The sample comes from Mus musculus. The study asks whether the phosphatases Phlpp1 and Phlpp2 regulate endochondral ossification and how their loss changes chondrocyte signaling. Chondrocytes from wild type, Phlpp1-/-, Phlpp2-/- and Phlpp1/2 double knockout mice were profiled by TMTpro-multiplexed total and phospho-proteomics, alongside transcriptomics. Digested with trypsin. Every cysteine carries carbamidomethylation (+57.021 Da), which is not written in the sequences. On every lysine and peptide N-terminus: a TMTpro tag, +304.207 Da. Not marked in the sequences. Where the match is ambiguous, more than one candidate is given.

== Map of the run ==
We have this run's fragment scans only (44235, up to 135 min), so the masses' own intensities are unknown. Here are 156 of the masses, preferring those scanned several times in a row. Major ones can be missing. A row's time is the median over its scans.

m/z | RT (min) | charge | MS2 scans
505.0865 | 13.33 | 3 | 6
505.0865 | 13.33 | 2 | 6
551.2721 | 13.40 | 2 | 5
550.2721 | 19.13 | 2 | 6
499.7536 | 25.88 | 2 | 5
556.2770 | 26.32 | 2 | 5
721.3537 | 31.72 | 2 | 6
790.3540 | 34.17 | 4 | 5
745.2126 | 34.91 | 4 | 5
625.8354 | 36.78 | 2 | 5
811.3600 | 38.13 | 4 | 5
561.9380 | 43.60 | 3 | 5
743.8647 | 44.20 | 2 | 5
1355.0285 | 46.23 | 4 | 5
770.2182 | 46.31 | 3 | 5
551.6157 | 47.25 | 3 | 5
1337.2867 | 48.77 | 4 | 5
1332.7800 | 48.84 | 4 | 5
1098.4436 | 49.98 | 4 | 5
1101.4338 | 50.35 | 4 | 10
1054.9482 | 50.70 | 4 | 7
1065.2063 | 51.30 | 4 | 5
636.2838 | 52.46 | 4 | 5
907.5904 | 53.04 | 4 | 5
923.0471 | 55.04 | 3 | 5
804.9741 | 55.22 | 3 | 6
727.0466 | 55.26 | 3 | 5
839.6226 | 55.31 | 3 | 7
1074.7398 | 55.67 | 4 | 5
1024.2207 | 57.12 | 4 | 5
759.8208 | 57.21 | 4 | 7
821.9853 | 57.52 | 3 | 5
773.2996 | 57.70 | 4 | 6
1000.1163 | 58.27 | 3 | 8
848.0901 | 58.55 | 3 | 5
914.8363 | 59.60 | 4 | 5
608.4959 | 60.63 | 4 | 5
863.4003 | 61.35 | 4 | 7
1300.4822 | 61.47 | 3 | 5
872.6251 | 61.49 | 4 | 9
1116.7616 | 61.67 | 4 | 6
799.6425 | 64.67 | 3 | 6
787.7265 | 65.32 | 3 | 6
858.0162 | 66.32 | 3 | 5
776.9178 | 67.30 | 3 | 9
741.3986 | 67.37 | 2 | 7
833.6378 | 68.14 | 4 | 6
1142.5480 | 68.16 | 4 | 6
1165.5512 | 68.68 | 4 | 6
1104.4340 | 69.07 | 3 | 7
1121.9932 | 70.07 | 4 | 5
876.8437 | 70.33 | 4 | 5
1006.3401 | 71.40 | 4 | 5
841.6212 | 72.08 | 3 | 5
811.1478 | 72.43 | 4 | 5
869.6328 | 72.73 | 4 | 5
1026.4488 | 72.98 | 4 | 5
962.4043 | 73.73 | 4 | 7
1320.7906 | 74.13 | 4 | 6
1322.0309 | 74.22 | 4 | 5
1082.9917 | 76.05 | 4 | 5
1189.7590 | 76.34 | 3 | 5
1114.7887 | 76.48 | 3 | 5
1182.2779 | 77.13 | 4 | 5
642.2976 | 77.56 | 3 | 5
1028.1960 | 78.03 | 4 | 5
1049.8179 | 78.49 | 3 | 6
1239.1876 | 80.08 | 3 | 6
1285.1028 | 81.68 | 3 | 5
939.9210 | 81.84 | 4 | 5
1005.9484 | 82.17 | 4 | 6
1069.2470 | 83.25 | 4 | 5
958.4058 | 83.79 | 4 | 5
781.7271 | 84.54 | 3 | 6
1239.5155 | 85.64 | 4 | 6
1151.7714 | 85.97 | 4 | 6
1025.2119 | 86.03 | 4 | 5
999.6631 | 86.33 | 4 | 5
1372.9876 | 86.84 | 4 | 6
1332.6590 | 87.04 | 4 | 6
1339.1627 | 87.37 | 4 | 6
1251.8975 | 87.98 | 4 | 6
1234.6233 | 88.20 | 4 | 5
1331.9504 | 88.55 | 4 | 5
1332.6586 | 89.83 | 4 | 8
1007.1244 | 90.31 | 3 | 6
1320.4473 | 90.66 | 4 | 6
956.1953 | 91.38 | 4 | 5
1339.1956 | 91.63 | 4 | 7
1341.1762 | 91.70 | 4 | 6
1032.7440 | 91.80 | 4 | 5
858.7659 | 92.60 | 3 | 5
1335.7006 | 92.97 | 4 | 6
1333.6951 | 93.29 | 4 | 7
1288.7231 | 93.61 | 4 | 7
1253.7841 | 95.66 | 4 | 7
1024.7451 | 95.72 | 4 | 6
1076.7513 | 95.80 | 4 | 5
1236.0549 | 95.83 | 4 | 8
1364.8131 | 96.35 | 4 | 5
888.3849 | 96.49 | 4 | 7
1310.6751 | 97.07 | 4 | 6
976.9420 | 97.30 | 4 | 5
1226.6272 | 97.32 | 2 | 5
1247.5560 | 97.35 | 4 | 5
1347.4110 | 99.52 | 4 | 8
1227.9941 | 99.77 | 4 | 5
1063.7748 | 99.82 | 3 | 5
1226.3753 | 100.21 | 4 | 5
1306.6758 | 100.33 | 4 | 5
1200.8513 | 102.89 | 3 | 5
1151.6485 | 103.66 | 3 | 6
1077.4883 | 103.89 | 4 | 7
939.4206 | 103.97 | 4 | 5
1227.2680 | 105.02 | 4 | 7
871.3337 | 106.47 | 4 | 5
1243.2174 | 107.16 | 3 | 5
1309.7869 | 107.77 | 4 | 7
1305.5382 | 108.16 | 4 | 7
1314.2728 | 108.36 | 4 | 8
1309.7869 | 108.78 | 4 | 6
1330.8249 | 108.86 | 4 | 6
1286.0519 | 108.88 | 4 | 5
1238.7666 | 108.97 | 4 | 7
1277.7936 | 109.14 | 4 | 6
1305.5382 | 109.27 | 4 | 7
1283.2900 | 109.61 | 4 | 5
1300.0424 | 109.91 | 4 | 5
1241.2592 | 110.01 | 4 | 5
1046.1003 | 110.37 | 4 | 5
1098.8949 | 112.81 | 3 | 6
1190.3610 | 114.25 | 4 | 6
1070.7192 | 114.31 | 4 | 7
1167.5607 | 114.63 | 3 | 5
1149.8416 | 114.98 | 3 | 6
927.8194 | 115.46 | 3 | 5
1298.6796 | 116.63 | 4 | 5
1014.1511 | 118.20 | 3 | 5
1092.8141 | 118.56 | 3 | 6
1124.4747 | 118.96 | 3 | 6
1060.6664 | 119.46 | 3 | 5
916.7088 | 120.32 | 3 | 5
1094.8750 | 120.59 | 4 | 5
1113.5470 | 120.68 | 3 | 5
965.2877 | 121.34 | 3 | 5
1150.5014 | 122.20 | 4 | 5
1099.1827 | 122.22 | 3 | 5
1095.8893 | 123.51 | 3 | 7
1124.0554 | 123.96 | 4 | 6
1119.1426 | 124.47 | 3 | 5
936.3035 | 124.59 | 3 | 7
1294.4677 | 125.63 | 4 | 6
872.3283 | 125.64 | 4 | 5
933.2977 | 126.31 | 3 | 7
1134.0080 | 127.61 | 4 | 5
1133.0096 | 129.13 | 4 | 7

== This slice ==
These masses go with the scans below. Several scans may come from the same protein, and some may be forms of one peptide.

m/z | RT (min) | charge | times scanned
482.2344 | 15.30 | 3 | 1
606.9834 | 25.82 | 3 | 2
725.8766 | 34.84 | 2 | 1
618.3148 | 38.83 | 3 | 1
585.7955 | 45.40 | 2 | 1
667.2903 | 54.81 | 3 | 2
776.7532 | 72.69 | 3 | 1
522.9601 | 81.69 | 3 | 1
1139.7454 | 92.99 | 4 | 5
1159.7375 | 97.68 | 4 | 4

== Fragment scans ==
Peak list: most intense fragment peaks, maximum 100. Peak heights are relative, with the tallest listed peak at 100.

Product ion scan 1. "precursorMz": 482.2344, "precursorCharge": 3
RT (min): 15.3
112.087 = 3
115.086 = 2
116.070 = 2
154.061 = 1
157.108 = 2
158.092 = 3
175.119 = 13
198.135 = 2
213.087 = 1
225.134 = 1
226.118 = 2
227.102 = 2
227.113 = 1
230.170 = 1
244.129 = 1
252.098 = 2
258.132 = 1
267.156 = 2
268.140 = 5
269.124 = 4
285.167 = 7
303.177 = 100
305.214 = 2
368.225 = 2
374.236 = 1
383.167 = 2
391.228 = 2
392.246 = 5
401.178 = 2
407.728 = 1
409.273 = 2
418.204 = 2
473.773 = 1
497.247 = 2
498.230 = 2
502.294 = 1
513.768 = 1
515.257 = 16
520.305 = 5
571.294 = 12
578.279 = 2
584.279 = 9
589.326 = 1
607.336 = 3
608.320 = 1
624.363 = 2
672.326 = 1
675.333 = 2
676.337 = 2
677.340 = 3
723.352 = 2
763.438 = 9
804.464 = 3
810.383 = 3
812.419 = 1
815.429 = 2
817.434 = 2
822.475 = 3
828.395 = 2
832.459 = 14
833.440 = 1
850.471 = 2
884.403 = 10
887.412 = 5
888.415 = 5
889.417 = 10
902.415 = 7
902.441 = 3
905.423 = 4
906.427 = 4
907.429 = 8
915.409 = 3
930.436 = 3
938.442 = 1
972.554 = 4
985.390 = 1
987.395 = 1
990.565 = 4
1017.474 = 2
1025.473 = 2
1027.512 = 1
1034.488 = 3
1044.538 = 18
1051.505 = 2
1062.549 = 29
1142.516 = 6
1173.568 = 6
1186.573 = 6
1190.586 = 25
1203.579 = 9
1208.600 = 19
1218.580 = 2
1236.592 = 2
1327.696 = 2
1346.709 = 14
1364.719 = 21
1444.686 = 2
Peptide call: SQSRS[Phospho]PDQR
Chance of being right: 0.99
From: Tight junction protein 1 (Tjp1, P39447)
Peaks accounted for: 303.177 is y2; 1044.538 is b7-H3PO4; 515.257 is y4; 832.459 is b5-H3PO4; 175.119 is y1; 584.279 is y5-H3PO4; 763.438 is b4; 285.167 is y2-H2O; 1142.516 is b7; 392.246 is b1; 520.305 is b2; 112.087 is imm R-NH3; 902.441 is a5; 158.092 is y1-NH3; 930.436 is b5; 607.336 is b3; 157.108 is y1-H2O; 305.214 is tag ion; 498.230 is y4-NH3; 497.247 is y4-H2O; 1444.686 is precursor; 418.204 is y3; 401.178 is y3-NH3; 258.132 is y4++; 502.294 is b2-H2O; 589.326 is b3-H2O

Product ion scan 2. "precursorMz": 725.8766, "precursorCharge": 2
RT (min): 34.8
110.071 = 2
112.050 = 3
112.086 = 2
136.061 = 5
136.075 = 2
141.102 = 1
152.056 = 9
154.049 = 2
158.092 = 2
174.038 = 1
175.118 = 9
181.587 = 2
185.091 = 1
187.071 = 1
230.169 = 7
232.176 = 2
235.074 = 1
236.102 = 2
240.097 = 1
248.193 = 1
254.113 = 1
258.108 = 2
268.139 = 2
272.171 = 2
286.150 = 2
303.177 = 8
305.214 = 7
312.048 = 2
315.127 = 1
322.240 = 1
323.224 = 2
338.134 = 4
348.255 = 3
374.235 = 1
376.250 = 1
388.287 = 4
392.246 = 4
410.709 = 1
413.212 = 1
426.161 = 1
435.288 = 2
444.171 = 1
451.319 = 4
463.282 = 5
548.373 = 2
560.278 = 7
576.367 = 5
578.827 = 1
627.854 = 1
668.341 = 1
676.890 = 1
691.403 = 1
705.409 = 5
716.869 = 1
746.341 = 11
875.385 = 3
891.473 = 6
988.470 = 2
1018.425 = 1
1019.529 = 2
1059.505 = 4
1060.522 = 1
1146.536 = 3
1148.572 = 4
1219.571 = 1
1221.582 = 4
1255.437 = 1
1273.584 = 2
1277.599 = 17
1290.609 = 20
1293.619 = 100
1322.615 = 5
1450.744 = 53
Peptide call: SAIEGEQEQR
Chance of being right: 0.99
From: Prolyl 3-hydroxylase 3 (P3h3, Q8CG70)
Peaks accounted for: 1450.744 is precursor; 746.341 is y6; 175.118 is y1; 303.177 is y2; 305.214 is tag ion; 560.278 is y4; 891.473 is b6; 576.367 is b3; 705.409 is b4; 463.282 is b2; 392.246 is b1; 1059.505 is y9; 1148.572 is b8; 875.385 is y7; 286.150 is y2-NH3; 1019.529 is b7; 988.470 is y8; 112.086 is imm R-NH3; 548.373 is a3; 158.092 is y1-NH3; 435.288 is a2; 444.171 is internal EGEQ; 716.869 is precursor-H2O++; 315.127 is internal GEQ

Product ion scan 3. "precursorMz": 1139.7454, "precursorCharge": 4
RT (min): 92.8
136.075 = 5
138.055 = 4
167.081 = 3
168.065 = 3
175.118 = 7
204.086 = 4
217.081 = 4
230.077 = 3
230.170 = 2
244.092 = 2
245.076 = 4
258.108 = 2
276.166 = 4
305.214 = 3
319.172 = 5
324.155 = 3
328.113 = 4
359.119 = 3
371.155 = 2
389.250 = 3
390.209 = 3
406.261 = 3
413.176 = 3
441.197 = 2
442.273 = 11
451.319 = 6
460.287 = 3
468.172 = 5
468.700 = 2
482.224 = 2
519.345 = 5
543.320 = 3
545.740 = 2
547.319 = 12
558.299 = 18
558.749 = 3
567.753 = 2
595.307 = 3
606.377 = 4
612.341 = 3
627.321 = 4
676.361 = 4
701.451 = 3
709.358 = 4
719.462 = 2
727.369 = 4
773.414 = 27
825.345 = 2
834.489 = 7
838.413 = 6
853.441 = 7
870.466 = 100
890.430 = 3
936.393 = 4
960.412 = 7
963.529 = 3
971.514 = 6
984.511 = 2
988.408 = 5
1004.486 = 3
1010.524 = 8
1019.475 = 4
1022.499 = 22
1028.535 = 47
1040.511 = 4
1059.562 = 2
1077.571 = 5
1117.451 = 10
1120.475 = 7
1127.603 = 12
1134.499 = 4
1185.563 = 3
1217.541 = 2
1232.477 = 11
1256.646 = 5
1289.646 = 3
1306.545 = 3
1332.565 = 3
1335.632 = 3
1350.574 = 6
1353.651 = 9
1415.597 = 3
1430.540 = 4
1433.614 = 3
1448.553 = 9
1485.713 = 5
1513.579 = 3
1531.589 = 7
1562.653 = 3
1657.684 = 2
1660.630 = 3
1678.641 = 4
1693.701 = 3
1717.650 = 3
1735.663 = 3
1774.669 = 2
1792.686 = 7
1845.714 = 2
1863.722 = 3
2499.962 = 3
Peptide call: HTS[Phospho]DYEDTDTEGGAYTDQELDETLNDEVGTPPESAITR
Chance of being right: 0.95
From: Tight junction protein 1 (Tjp1, P39447)
Peaks accounted for: 870.466 is y8; 1028.535 is y10; 773.414 is y7; 547.319 is y5; 1127.603 is y11; 442.273 is b1; 1232.477 is b7; 1117.451 is b6; 1353.651 is y13-H2O; 1448.553 is b9; 1010.524 is y10-H2O; 1531.589 is b10-H2O; 960.412 is a5; 1792.686 is b13; 175.118 is y1; 853.441 is y8-NH3; 1350.574 is b9-H3PO4; 971.514 is y9; 136.075 is imm Y; 1485.713 is y14; 1256.646 is y12; 988.408 is b5; 1134.499 is b7-H3PO4; 245.076 is internal ED; 676.361 is y6; 276.166 is y2; 727.369 is b4-H3PO4; 217.081 is internal DT; 1430.540 is b9-H2O; 1019.475 is b6-H3PO4; 1678.641 is b11; 324.155 is internal PPE; 359.119 is internal NDE; 1660.630 is b11-H2O; 612.341 is b3-H3PO4; 460.287 is y4; 1735.663 is b12; 1863.722 is b14; 305.214 is tag ion; 2499.962 is b19; 595.307 is internal PPESAI; 413.176 is b4++; 890.430 is b5-H3PO4; 389.250 is y3; 1717.650 is b12-H2O; 543.320 is b2; 230.077 is internal ND; 244.092 is internal DQ; 825.345 is b4; 567.753 is b7-H3PO4++; 1845.714 is b14-H2O; 1774.669 is b13-H2O; 258.108 is internal QE; 482.224 is internal PPESA

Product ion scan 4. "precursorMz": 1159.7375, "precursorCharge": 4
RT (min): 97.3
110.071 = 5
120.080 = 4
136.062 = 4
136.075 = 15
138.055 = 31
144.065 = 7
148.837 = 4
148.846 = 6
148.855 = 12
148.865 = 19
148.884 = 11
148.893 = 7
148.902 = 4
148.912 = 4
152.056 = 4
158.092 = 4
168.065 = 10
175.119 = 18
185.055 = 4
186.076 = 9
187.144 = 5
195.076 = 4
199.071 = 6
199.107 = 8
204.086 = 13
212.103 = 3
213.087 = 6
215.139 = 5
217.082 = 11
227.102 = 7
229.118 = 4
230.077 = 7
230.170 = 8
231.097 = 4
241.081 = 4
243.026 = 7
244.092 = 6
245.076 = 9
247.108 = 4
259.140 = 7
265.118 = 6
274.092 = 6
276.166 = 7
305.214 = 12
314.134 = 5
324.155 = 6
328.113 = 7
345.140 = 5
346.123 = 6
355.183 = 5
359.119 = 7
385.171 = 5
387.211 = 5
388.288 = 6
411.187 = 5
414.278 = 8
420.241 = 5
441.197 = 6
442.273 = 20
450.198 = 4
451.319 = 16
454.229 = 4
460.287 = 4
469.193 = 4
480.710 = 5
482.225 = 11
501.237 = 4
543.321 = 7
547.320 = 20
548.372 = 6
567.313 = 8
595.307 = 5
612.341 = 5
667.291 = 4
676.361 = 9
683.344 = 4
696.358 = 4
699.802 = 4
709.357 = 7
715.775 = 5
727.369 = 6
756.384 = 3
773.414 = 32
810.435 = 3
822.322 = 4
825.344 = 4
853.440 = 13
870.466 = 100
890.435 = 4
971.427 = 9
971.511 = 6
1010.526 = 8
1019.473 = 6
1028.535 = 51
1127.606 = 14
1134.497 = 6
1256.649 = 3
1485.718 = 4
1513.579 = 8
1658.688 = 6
Relative to scan 3, the neutral mass is about 79.97 Da heavier. Recurring here: scan 3's y6, y7, y8, y9, y10, y11, y12 and y14.
Peptide call: HTS[Phospho]DYEDT[Phospho]DTEGGAYTDQELDETLNDEVGTPPESAITR
Chance of being right: 0.70
Other contenders: HTS[Phospho]DYEDTDTEGGAYT[Phospho]DQELDETLNDEVGTPPESAITR [0.05]; HTS[Phospho]DYEDTDT[Phospho]EGGAYTDQELDETLNDEVGTPPESAITR [0.05]; HTS[Phospho]DYEDTDTEGGAYTDQELDET[Phospho]LNDEVGTPPESAITR [0.05]
From: Tight junction protein 1 (Tjp1, P39447)
Fragments explained for the first candidate: 870.466 is y8; 1028.535 is y10; 773.414 is y7; 547.320 is y5; 442.273 is b1; 175.119 is y1; 136.075 is imm Y; 1127.606 is y11; 853.440 is y8-NH3; 305.214 is tag ion; 217.082 is internal DT; 482.225 is internal PPESA; 245.076 is internal ED; 676.361 is y6; 414.278 is a1; 1010.526 is y10-H2O; 199.107 is internal TP; 259.140 is y2-NH3; 328.113 is internal DTE-H2O; 276.166 is y2; 543.321 is b2; 359.119 is internal NDE; 227.102 is internal PE; 230.077 is internal ND; 213.087 is internal TE-H2O; 1019.473 is b6-H3PO4; 1134.497 is b7-H3PO4; 727.369 is b4-H3PO4; 199.071 is internal DT-H2O; 971.511 is y9; 324.155 is internal PPE; 346.123 is internal DTE; 244.092 is internal DQ; 265.118 is internal YT; 385.171 is internal PESA; 110.071 is imm H; 187.144 is internal TL-CO; 387.211 is y7++; 411.187 is internal PPES; 215.139 is internal TL; 612.341 is b3-H3PO4; 345.140 is internal TDQ; 715.775 is b9-H3PO4++; 595.307 is internal PPESAI; 314.134 is internal PES; 229.118 is internal LD; 460.287 is y4; 890.435 is b5-H3PO4; 825.344 is b4; 158.092 is y1-NH3; 231.097 is internal TE; 247.108 is internal YT-H2O; 1485.718 is y14; 1256.649 is y12; 756.384 is y7-NH3

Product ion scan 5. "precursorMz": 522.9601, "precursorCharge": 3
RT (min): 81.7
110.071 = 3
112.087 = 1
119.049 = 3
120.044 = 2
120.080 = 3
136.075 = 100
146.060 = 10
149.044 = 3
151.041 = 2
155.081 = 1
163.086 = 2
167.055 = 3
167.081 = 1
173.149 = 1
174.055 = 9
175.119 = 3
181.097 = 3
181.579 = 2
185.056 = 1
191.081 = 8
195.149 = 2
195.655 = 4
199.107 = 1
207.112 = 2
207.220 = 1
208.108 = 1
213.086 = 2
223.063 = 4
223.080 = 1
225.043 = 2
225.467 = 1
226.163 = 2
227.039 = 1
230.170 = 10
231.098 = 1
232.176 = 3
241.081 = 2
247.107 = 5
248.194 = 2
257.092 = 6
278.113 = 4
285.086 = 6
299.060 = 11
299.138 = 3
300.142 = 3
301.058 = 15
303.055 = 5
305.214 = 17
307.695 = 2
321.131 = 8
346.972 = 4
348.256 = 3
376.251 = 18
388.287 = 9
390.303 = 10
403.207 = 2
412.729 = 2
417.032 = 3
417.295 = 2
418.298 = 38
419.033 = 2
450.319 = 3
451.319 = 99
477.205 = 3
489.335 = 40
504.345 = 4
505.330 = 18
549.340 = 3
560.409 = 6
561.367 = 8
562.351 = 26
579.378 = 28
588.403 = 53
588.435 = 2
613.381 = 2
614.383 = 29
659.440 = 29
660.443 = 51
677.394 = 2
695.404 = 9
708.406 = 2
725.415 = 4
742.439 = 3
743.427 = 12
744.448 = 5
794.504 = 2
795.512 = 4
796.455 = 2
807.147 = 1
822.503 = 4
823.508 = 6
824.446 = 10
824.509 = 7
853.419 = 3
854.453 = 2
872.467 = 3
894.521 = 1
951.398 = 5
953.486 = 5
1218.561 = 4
Peptide call: YLNEEYK
Chance of being right: 0.85
Other contenders: LYNEEYK [0.05]
From: Dynein axonemal heavy chain 8 (Dnah8, Q91XQ0)
Fragments explained for the first candidate: 136.075 is imm Y; 451.319 is y1; 614.383 is y2; 305.214 is tag ion; 743.427 is y3; 824.446 is b4; 695.404 is b3; 953.486 is b5; 725.415 is y3-H2O; 872.467 is y4; 307.695 is y2++; 796.455 is a4; 677.394 is b3-H2O; 226.163 is y1++; 854.453 is y4-H2O
Likely also present: ALVAYYQK, 3+, precursor 521.98. Ions: 489.335 is b2; 579.378 is y2; 588.403 is b3; 659.440 is b4; 742.439 is y3; 822.503 is b5

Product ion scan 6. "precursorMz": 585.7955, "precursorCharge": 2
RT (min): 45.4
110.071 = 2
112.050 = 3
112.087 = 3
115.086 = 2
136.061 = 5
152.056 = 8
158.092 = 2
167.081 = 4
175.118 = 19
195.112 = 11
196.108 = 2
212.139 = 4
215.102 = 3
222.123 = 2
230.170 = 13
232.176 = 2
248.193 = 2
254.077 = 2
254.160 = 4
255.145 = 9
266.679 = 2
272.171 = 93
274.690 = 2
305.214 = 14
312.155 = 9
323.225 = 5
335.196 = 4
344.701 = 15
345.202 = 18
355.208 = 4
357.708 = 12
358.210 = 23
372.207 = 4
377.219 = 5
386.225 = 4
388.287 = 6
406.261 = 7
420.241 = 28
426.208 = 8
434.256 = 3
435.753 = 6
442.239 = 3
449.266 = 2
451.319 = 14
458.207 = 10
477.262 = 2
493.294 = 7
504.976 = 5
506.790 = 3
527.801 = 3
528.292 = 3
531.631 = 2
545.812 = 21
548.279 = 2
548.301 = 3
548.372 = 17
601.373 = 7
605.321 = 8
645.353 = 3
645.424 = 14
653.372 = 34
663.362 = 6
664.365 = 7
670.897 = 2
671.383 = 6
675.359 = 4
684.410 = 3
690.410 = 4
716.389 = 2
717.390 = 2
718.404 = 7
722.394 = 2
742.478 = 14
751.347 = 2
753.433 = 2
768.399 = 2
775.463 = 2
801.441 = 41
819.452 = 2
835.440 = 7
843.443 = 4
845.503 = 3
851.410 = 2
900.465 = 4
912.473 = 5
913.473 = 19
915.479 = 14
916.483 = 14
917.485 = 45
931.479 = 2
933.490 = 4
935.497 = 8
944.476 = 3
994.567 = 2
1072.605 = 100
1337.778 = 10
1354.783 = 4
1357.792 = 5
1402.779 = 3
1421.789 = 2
Peptide call: DQGLT[Phospho]RP
Chance of being right: 0.95
From: U3 small nucleolar RNA-associated protein 25 homolog (Utp25, Q8BTT6)
Peaks accounted for: 272.171 is y2; 801.441 is b5-H3PO4; 653.372 is y6-H3PO4; 420.241 is b1; 305.214 is tag ion; 255.145 is y2-NH3; 605.321 is b3; 718.404 is b4; 690.410 is a4; 355.208 is y3-H3PO4; 254.160 is y2-H2O; 548.301 is b2; 112.087 is imm R-NH3; 751.347 is y6

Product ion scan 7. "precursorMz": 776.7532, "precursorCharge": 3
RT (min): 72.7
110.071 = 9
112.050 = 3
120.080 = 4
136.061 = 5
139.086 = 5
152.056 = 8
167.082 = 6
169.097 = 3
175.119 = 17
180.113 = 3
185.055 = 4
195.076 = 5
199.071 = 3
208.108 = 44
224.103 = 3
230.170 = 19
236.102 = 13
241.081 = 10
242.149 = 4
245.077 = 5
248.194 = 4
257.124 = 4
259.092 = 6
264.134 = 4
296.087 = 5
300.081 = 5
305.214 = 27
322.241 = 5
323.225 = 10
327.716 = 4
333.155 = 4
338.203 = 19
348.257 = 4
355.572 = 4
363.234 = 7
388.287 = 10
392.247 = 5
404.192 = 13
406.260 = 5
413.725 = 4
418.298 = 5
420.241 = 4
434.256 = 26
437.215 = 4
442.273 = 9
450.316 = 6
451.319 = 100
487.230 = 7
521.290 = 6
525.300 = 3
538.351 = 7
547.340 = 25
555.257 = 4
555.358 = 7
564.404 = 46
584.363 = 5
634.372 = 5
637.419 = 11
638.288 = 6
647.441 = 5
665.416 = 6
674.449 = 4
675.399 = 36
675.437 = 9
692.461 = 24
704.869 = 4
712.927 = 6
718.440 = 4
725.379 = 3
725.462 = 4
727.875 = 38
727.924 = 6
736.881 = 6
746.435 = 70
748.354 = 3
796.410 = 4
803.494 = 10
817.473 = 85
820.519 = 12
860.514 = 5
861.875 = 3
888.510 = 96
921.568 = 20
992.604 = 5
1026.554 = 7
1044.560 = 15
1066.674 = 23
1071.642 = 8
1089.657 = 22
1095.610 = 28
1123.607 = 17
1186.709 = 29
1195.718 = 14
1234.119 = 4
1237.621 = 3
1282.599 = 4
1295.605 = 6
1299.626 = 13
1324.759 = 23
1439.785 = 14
Peptide call: EIQAAASS[Phospho]PPATQQLK
Chance of being right: 0.80
Other contenders: EIQAAAS[Phospho]SPPATQQLK [0.15]
From: U3 small nucleolar RNA-associated protein 25 homolog (Utp25, Q8BTT6)
Fragments explained for the first candidate: 451.319 is y1; 888.510 is b6; 817.473 is b5; 746.435 is b4; 564.404 is y2; 675.399 is b3; 1186.709 is y8; 305.214 is tag ion; 434.256 is b1; 547.340 is b2; 692.461 is y3; 1089.657 is y7; 921.568 is y5; 1044.560 is b8-H3PO4; 820.519 is y4; 803.494 is y4-NH3; 675.437 is y3-NH3; 1071.642 is y7-H2O; 992.604 is y6; 406.260 is a1; 860.514 is a6; 718.440 is a4; 674.449 is y3-H2O; 257.124 is internal QQ; 242.149 is internal IQ; 169.097 is internal PA

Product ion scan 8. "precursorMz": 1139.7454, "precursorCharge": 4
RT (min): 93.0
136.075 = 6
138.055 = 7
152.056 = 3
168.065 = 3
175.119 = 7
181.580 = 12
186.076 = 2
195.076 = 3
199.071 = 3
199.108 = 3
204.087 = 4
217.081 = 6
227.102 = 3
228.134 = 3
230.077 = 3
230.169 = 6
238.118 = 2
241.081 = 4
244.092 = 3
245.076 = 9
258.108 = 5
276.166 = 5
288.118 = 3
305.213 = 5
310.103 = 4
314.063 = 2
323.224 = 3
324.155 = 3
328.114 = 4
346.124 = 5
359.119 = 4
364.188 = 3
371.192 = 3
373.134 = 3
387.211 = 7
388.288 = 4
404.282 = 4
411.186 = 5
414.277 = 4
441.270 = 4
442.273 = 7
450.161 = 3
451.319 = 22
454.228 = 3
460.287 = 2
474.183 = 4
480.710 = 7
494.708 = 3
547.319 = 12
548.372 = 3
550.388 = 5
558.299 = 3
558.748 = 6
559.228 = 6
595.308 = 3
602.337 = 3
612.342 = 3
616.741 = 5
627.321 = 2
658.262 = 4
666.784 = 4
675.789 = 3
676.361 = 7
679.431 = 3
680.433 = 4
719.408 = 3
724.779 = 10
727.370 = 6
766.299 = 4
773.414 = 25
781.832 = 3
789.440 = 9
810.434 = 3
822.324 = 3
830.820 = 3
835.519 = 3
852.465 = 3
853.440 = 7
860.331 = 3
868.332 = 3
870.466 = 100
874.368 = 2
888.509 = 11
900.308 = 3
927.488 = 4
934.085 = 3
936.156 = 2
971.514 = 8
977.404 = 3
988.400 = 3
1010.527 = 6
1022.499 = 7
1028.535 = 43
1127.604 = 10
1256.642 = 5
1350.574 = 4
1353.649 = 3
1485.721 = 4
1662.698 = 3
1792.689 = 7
The same precursor as scan 3 and at about the same time. Shared peaks include scan 3's y6, y7, y8, y9, y10, y11, y12 and y14.
Peptide call: HTS[Phospho]DYEDTDTEGGAYTDQELDETLNDEVGTPPESAITR
Chance of being right: 0.70
Other contenders: HT[Phospho]SDYEDTDTEGGAYTDQELDETLNDEVGTPPESAITR [0.30]
From: Tight junction protein 1 (Tjp1, P39447)
Fragments explained for the first candidate: 870.466 is y8; 1028.535 is y10; 773.414 is y7; 547.319 is y5; 724.779 is b9++; 1127.604 is y11; 245.076 is internal ED; 971.514 is y9; 676.361 is y6; 175.119 is y1; 853.440 is y8-NH3; 442.273 is b1; 1792.689 is b13; 387.211 is y7++; 727.370 is b4-H3PO4; 217.081 is internal DT; 136.075 is imm Y; 559.228 is b6++; 1010.527 is y10-H2O; 276.166 is y2; 258.108 is internal QE; 616.741 is b7++; 411.186 is internal PPES; 1256.642 is y12; 346.124 is internal EDT; 305.213 is tag ion; 658.262 is b8-H2O++; 359.119 is internal NDE; 328.114 is internal EDT-H2O; 1485.721 is y14; 766.299 is b10-H2O++; 1350.574 is b9-H3PO4; 414.277 is a1; 474.183 is internal TDQE; 199.108 is internal TP; 244.092 is internal DQ; 494.708 is b5++; 988.400 is b5; 230.077 is internal ND; 830.820 is b11-H2O++; 675.789 is b9-H3PO4++; 288.118 is internal TEG; 227.102 is internal PE; 373.134 is internal DQE; 371.192 is internal QEL; 595.308 is internal PPESAI; 324.155 is internal PPE; 612.342 is b3-H3PO4; 868.332 is b12++; 199.071 is internal DT-H2O; 364.188 is b4-H3PO4++; 228.134 is internal LN; 460.287 is y4

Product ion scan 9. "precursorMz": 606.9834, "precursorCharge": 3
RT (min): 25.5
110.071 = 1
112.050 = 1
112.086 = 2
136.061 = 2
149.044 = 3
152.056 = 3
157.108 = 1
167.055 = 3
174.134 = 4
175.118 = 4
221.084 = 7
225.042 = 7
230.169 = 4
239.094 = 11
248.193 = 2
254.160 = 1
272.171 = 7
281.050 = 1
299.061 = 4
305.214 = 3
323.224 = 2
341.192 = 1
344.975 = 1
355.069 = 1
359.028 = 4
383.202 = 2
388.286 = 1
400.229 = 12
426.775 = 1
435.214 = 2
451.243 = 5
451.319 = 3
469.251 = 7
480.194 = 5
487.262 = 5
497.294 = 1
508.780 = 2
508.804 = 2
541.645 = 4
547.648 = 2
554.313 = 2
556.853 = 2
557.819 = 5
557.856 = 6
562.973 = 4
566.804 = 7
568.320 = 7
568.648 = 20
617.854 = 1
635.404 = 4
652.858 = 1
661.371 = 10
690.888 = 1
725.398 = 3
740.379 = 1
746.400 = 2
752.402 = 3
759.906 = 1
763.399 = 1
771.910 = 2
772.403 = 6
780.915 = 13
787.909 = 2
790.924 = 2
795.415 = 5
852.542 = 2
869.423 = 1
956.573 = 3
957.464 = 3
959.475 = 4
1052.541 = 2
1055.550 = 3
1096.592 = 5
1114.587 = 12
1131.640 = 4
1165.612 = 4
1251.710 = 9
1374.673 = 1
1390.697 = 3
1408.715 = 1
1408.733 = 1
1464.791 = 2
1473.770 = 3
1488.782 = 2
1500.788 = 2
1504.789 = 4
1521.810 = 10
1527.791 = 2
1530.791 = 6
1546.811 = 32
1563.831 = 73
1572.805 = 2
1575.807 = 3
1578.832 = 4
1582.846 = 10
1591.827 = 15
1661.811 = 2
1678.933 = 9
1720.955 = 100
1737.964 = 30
Peptide call: KDEQDRS[Phospho]PR
Chance of being right: 0.65
Other contenders: KEDQDRS[Phospho]PR [0.05]
Fragments explained for the first candidate: 272.171 is y2; 175.118 is y1; 725.398 is b7-H3PO4++; 305.214 is tag ion; 435.214 is y7-H3PO4++; 852.542 is b2; 112.086 is imm R-NH3; 157.108 is y1-H2O; 341.192 is y3-H3PO4; 426.775 is b2++; 740.379 is y6-H3PO4; 869.423 is y7-H3PO4; 690.888 is b6++; 497.294 is y4-H3PO4; 254.160 is y2-H2O

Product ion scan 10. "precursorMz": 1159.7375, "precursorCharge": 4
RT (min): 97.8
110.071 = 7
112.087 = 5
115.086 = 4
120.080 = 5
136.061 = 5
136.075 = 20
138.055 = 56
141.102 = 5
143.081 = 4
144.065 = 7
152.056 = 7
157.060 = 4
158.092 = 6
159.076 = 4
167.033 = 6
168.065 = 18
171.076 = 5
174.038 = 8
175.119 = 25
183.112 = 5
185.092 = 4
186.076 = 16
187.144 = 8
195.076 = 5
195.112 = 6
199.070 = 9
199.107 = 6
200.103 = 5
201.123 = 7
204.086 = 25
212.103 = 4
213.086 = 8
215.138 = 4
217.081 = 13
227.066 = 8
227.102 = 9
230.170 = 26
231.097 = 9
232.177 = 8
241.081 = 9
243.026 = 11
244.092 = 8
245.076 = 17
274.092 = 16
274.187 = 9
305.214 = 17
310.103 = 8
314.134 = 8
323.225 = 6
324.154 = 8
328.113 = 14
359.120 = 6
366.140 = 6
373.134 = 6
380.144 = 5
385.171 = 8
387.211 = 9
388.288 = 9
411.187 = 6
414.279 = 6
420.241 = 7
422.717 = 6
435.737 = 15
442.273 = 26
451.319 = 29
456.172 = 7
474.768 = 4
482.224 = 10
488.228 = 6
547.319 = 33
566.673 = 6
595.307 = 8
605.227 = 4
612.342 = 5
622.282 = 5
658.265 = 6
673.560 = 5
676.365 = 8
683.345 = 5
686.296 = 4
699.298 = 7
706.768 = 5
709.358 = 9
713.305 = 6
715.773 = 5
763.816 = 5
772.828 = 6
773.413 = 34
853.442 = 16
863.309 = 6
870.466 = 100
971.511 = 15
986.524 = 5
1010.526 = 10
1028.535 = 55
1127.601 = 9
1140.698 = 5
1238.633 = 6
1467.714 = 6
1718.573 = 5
Peptide call: HTS[Phospho]DY[Phospho]EDTDTEGGAYTDQELDETLNDEVGTPPESAITR
Chance of being right: 0.35
Other contenders: HTSDY[Phospho]EDT[Phospho]DTEGGAYTDQELDETLNDEVGTPPESAITR [0.15]; HTS[Phospho]DYEDT[Phospho]DTEGGAYTDQELDETLNDEVGTPPESAITR [0.10]; HT[Phospho]SDY[Phospho]EDTDTEGGAYTDQELDETLNDEVGTPPESAITR [0.10]
From: Tight junction protein 1 (Tjp1, P39447), if the peptide is right
Fragments explained for the first candidate: 870.466 is y8; 1028.535 is y10; 773.413 is y7; 547.319 is y5; 442.273 is b1; 175.119 is y1; 136.075 is imm Y; 305.214 is tag ion; 853.442 is y8-NH3; 435.737 is y8++; 971.511 is y9; 482.224 is internal PPESA; 1010.526 is y10-H2O; 1127.601 is y11; 387.211 is y7++; 676.365 is y6; 385.171 is internal PESA; 324.154 is internal PPE; 314.134 is internal PES; 244.092 is internal EGG; 595.307 is internal PPESAI; 110.071 is imm H; 411.187 is internal PPES; 359.120 is internal NDE; 414.279 is a1; 1238.633 is y12-H2O; 373.134 is internal DQE; 1467.714 is y14-H2O; 158.092 is y1-NH3; 658.265 is b8-H3PO4++; 380.144 is internal YTD; 112.087 is imm R-NH3; 715.773 is b9-H3PO4++; 612.342 is b3-H3PO4

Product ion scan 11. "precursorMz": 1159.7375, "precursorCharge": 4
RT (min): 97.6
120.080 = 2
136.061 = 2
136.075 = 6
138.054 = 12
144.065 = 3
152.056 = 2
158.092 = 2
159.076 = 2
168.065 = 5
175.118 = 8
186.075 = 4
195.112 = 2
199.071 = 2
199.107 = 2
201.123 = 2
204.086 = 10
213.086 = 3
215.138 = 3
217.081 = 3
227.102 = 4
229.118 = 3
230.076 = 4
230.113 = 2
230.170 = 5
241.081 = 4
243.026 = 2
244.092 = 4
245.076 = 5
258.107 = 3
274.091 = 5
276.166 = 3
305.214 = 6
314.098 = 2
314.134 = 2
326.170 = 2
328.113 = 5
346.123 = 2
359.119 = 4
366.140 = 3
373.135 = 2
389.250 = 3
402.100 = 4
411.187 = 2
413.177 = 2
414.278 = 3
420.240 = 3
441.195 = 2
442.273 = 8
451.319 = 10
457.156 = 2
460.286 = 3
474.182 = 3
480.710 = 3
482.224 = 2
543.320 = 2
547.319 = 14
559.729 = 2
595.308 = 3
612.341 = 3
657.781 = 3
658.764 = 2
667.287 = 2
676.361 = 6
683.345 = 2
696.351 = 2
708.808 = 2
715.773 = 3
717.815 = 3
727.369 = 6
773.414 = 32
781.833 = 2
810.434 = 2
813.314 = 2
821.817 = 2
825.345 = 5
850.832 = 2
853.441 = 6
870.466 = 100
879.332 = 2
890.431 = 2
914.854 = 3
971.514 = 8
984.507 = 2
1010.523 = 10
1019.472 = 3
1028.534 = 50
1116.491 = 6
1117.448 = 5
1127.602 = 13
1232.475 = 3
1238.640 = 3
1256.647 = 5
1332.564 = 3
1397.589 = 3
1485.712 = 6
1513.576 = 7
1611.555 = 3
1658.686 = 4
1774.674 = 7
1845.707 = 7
Compared with scan 3, the neutral mass is about 79.97 Da heavier. Shared peaks include scan 3's y6, y7, y8, y9, y10, y11, y12 and y14.
Peptide call: HTS[Phospho]DYEDT[Phospho]DTEGGAYTDQELDETLNDEVGTPPESAITR
Chance of being right: 0.85
Other contenders: HTS[Phospho]DYEDTDT[Phospho]EGGAYTDQELDETLNDEVGTPPESAITR [0.05]
From: Tight junction protein 1 (Tjp1, P39447)
Fragments explained for the first candidate: 870.466 is y8; 1028.534 is y10; 773.414 is y7; 547.319 is y5; 1127.602 is y11; 1010.523 is y10-H2O; 442.273 is b1; 175.118 is y1; 971.514 is y9; 1774.674 is b13-H3PO4; 1845.707 is b14-H3PO4; 305.214 is tag ion; 853.441 is y8-NH3; 1485.712 is y14; 676.361 is y6; 727.369 is b4-H3PO4; 136.075 is imm Y; 245.076 is internal ED; 1256.647 is y12; 1117.448 is b6; 825.345 is b4; 328.113 is internal DTE-H2O; 230.076 is internal ND; 244.092 is internal DQ; 359.119 is internal NDE; 227.102 is internal PE; 1232.475 is b7; 460.286 is y4; 1019.472 is b6-H3PO4; 258.107 is internal QE; 595.308 is internal PPESAI; 1611.555 is b10-H2O; 612.341 is b3-H3PO4; 215.138 is internal TL; 715.773 is b9-H3PO4++; 217.081 is internal DT; 276.166 is y2; 389.250 is y3; 414.278 is a1; 229.118 is internal LD; 1238.640 is y12-H2O; 474.182 is internal TDQE; 411.187 is internal PPES; 346.123 is internal DTE; 373.135 is internal DQE; 543.320 is b2; 890.431 is b5-H3PO4; 199.071 is internal DT-H2O; 230.113 is internal QE-CO; 158.092 is y1-NH3; 199.107 is internal TP; 159.076 is internal GT; 413.177 is b4++; 201.123 is internal LD-CO; 314.134 is internal PES; 195.112 is internal PP; 482.224 is internal PPESA

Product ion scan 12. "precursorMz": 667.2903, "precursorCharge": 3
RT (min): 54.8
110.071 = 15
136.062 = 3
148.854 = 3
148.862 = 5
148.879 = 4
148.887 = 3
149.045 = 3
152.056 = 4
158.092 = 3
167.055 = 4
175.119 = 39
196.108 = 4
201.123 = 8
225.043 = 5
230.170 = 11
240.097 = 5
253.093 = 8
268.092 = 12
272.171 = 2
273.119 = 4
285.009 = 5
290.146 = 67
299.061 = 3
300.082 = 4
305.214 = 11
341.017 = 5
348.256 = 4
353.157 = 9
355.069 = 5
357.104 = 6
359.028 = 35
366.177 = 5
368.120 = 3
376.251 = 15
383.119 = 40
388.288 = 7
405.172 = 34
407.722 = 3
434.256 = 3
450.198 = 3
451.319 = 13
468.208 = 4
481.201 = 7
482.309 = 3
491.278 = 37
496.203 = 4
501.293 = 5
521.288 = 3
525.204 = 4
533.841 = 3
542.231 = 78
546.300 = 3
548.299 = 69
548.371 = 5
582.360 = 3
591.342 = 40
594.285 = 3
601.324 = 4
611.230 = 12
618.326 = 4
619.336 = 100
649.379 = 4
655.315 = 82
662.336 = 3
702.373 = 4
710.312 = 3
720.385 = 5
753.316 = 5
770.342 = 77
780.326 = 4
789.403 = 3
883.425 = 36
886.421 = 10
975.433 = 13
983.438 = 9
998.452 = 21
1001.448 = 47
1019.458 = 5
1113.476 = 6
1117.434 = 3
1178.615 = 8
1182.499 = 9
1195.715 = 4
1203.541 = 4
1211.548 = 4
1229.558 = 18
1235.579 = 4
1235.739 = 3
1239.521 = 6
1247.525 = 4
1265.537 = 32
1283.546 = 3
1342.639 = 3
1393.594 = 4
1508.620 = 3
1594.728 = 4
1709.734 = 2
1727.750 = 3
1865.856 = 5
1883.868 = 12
Peptide call: ADGATS[Phospho]DDLDLHDDR
Chance of being right: 0.99
From: Tight junction protein 1 (Tjp1, P39447)
Peaks accounted for: 619.336 is b4; 655.315 is y5; 542.231 is y4; 770.342 is y6; 548.299 is b3; 290.146 is y2; 591.342 is a4; 175.119 is y1; 491.278 is b2; 883.425 is y7; 405.172 is y3; 998.452 is y8; 376.251 is b1; 110.071 is imm H; 305.214 is tag ion; 1182.499 is y10-H3PO4; 253.093 is internal HD; 481.201 is internal DLHD; 1113.476 is y9; 1019.458 is b8-H3PO4; 720.385 is b5; 753.316 is y6-NH3; 366.177 is internal DLH; 273.119 is y2-NH3; 348.256 is a1; 601.324 is b4-H2O; 525.204 is y4-NH3; 702.373 is b5-H2O; 789.403 is b6-H3PO4; 368.120 is internal HDD; 158.092 is y1-NH3; 1117.434 is b8; 1283.546 is y11-H3PO4

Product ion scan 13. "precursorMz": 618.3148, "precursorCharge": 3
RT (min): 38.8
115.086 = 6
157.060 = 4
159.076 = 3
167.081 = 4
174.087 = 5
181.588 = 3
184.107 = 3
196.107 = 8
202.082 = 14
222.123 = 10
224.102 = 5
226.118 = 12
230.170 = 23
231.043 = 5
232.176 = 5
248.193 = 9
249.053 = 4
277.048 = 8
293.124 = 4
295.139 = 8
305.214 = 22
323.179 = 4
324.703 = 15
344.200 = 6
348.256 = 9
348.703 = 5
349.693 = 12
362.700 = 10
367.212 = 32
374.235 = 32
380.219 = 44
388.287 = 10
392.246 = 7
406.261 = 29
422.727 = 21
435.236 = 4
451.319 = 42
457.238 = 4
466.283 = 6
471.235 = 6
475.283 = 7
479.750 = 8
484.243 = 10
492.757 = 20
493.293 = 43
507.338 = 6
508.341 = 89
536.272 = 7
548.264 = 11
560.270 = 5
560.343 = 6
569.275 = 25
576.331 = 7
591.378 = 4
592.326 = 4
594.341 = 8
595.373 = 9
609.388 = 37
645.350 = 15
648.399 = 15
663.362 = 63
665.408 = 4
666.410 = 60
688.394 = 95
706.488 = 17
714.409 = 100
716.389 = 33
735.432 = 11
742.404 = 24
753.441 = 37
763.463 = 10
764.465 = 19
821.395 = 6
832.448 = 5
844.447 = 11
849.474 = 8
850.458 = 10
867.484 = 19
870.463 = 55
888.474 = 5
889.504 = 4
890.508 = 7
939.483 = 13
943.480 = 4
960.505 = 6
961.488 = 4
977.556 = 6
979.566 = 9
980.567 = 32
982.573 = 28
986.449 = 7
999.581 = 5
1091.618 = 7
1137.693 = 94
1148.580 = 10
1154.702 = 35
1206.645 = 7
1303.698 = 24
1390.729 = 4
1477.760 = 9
Peptide call: TSTS[Phospho]PQNSGTGK
Chance of being right: 0.99
From: Germinal-center associated nuclear protein (Mcm3ap, Q9WUU9)
Peaks accounted for: 508.341 is y2; 663.362 is b4-H3PO4; 666.410 is y4; 493.293 is b2; 451.319 is y1; 609.388 is y3; 753.441 is y5; 406.261 is b1; 305.214 is tag ion; 867.484 is y6; 648.399 is y4-H2O; 324.703 is y4-H2O++; 735.432 is y5-H2O; 850.458 is y6-NH3; 594.341 is b3; 849.474 is y6-H2O; 986.449 is b6; 576.331 is b3-H2O; 475.283 is b2-H2O; 888.474 is b6-H3PO4; 591.378 is y3-H2O

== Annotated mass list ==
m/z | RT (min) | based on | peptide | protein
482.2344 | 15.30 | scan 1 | SQSRS[Phospho]PDQR | Tjp1
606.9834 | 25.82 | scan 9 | KDEQDRS[Phospho]PR (uncertain) | -
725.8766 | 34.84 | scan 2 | SAIEGEQEQR | P3h3
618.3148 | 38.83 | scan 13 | TSTS[Phospho]PQNSGTGK | Mcm3ap
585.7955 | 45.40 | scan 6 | DQGLT[Phospho]RP | Utp25
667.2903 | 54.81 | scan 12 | ADGATS[Phospho]DDLDLHDDR | Tjp1
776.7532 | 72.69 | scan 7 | EIQAAASS[Phospho]PPATQQLK (site uncertain) | Utp25
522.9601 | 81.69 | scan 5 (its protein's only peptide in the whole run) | YLNEEYK | Dnah8 (rests on one peptide)
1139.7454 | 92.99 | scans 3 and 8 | HTS[Phospho]DYEDTDTEGGAYTDQELDETLNDEVGTPPESAITR | Tjp1
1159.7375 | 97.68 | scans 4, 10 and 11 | HTS[Phospho]DYEDT[Phospho]DTEGGAYTDQELDETLNDEVGTPPESAITR (site uncertain) | Tjp1

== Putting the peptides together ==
- Scans 1, 3, 4, 8, 11 and 12: 3 peptides of Tight junction protein 1 (Tjp1, P39447). These scans cover residues 311-319, 805-819 and 839-876 of its 1745 residues. Scan 10 may belong here too.
- Scans 6 and 7: 2 peptides of U3 small nucleolar RNA-associated protein 25 homolog (Utp25, Q8BTT6). These scans cover residues 218-233 and 363-369 of its 772 residues.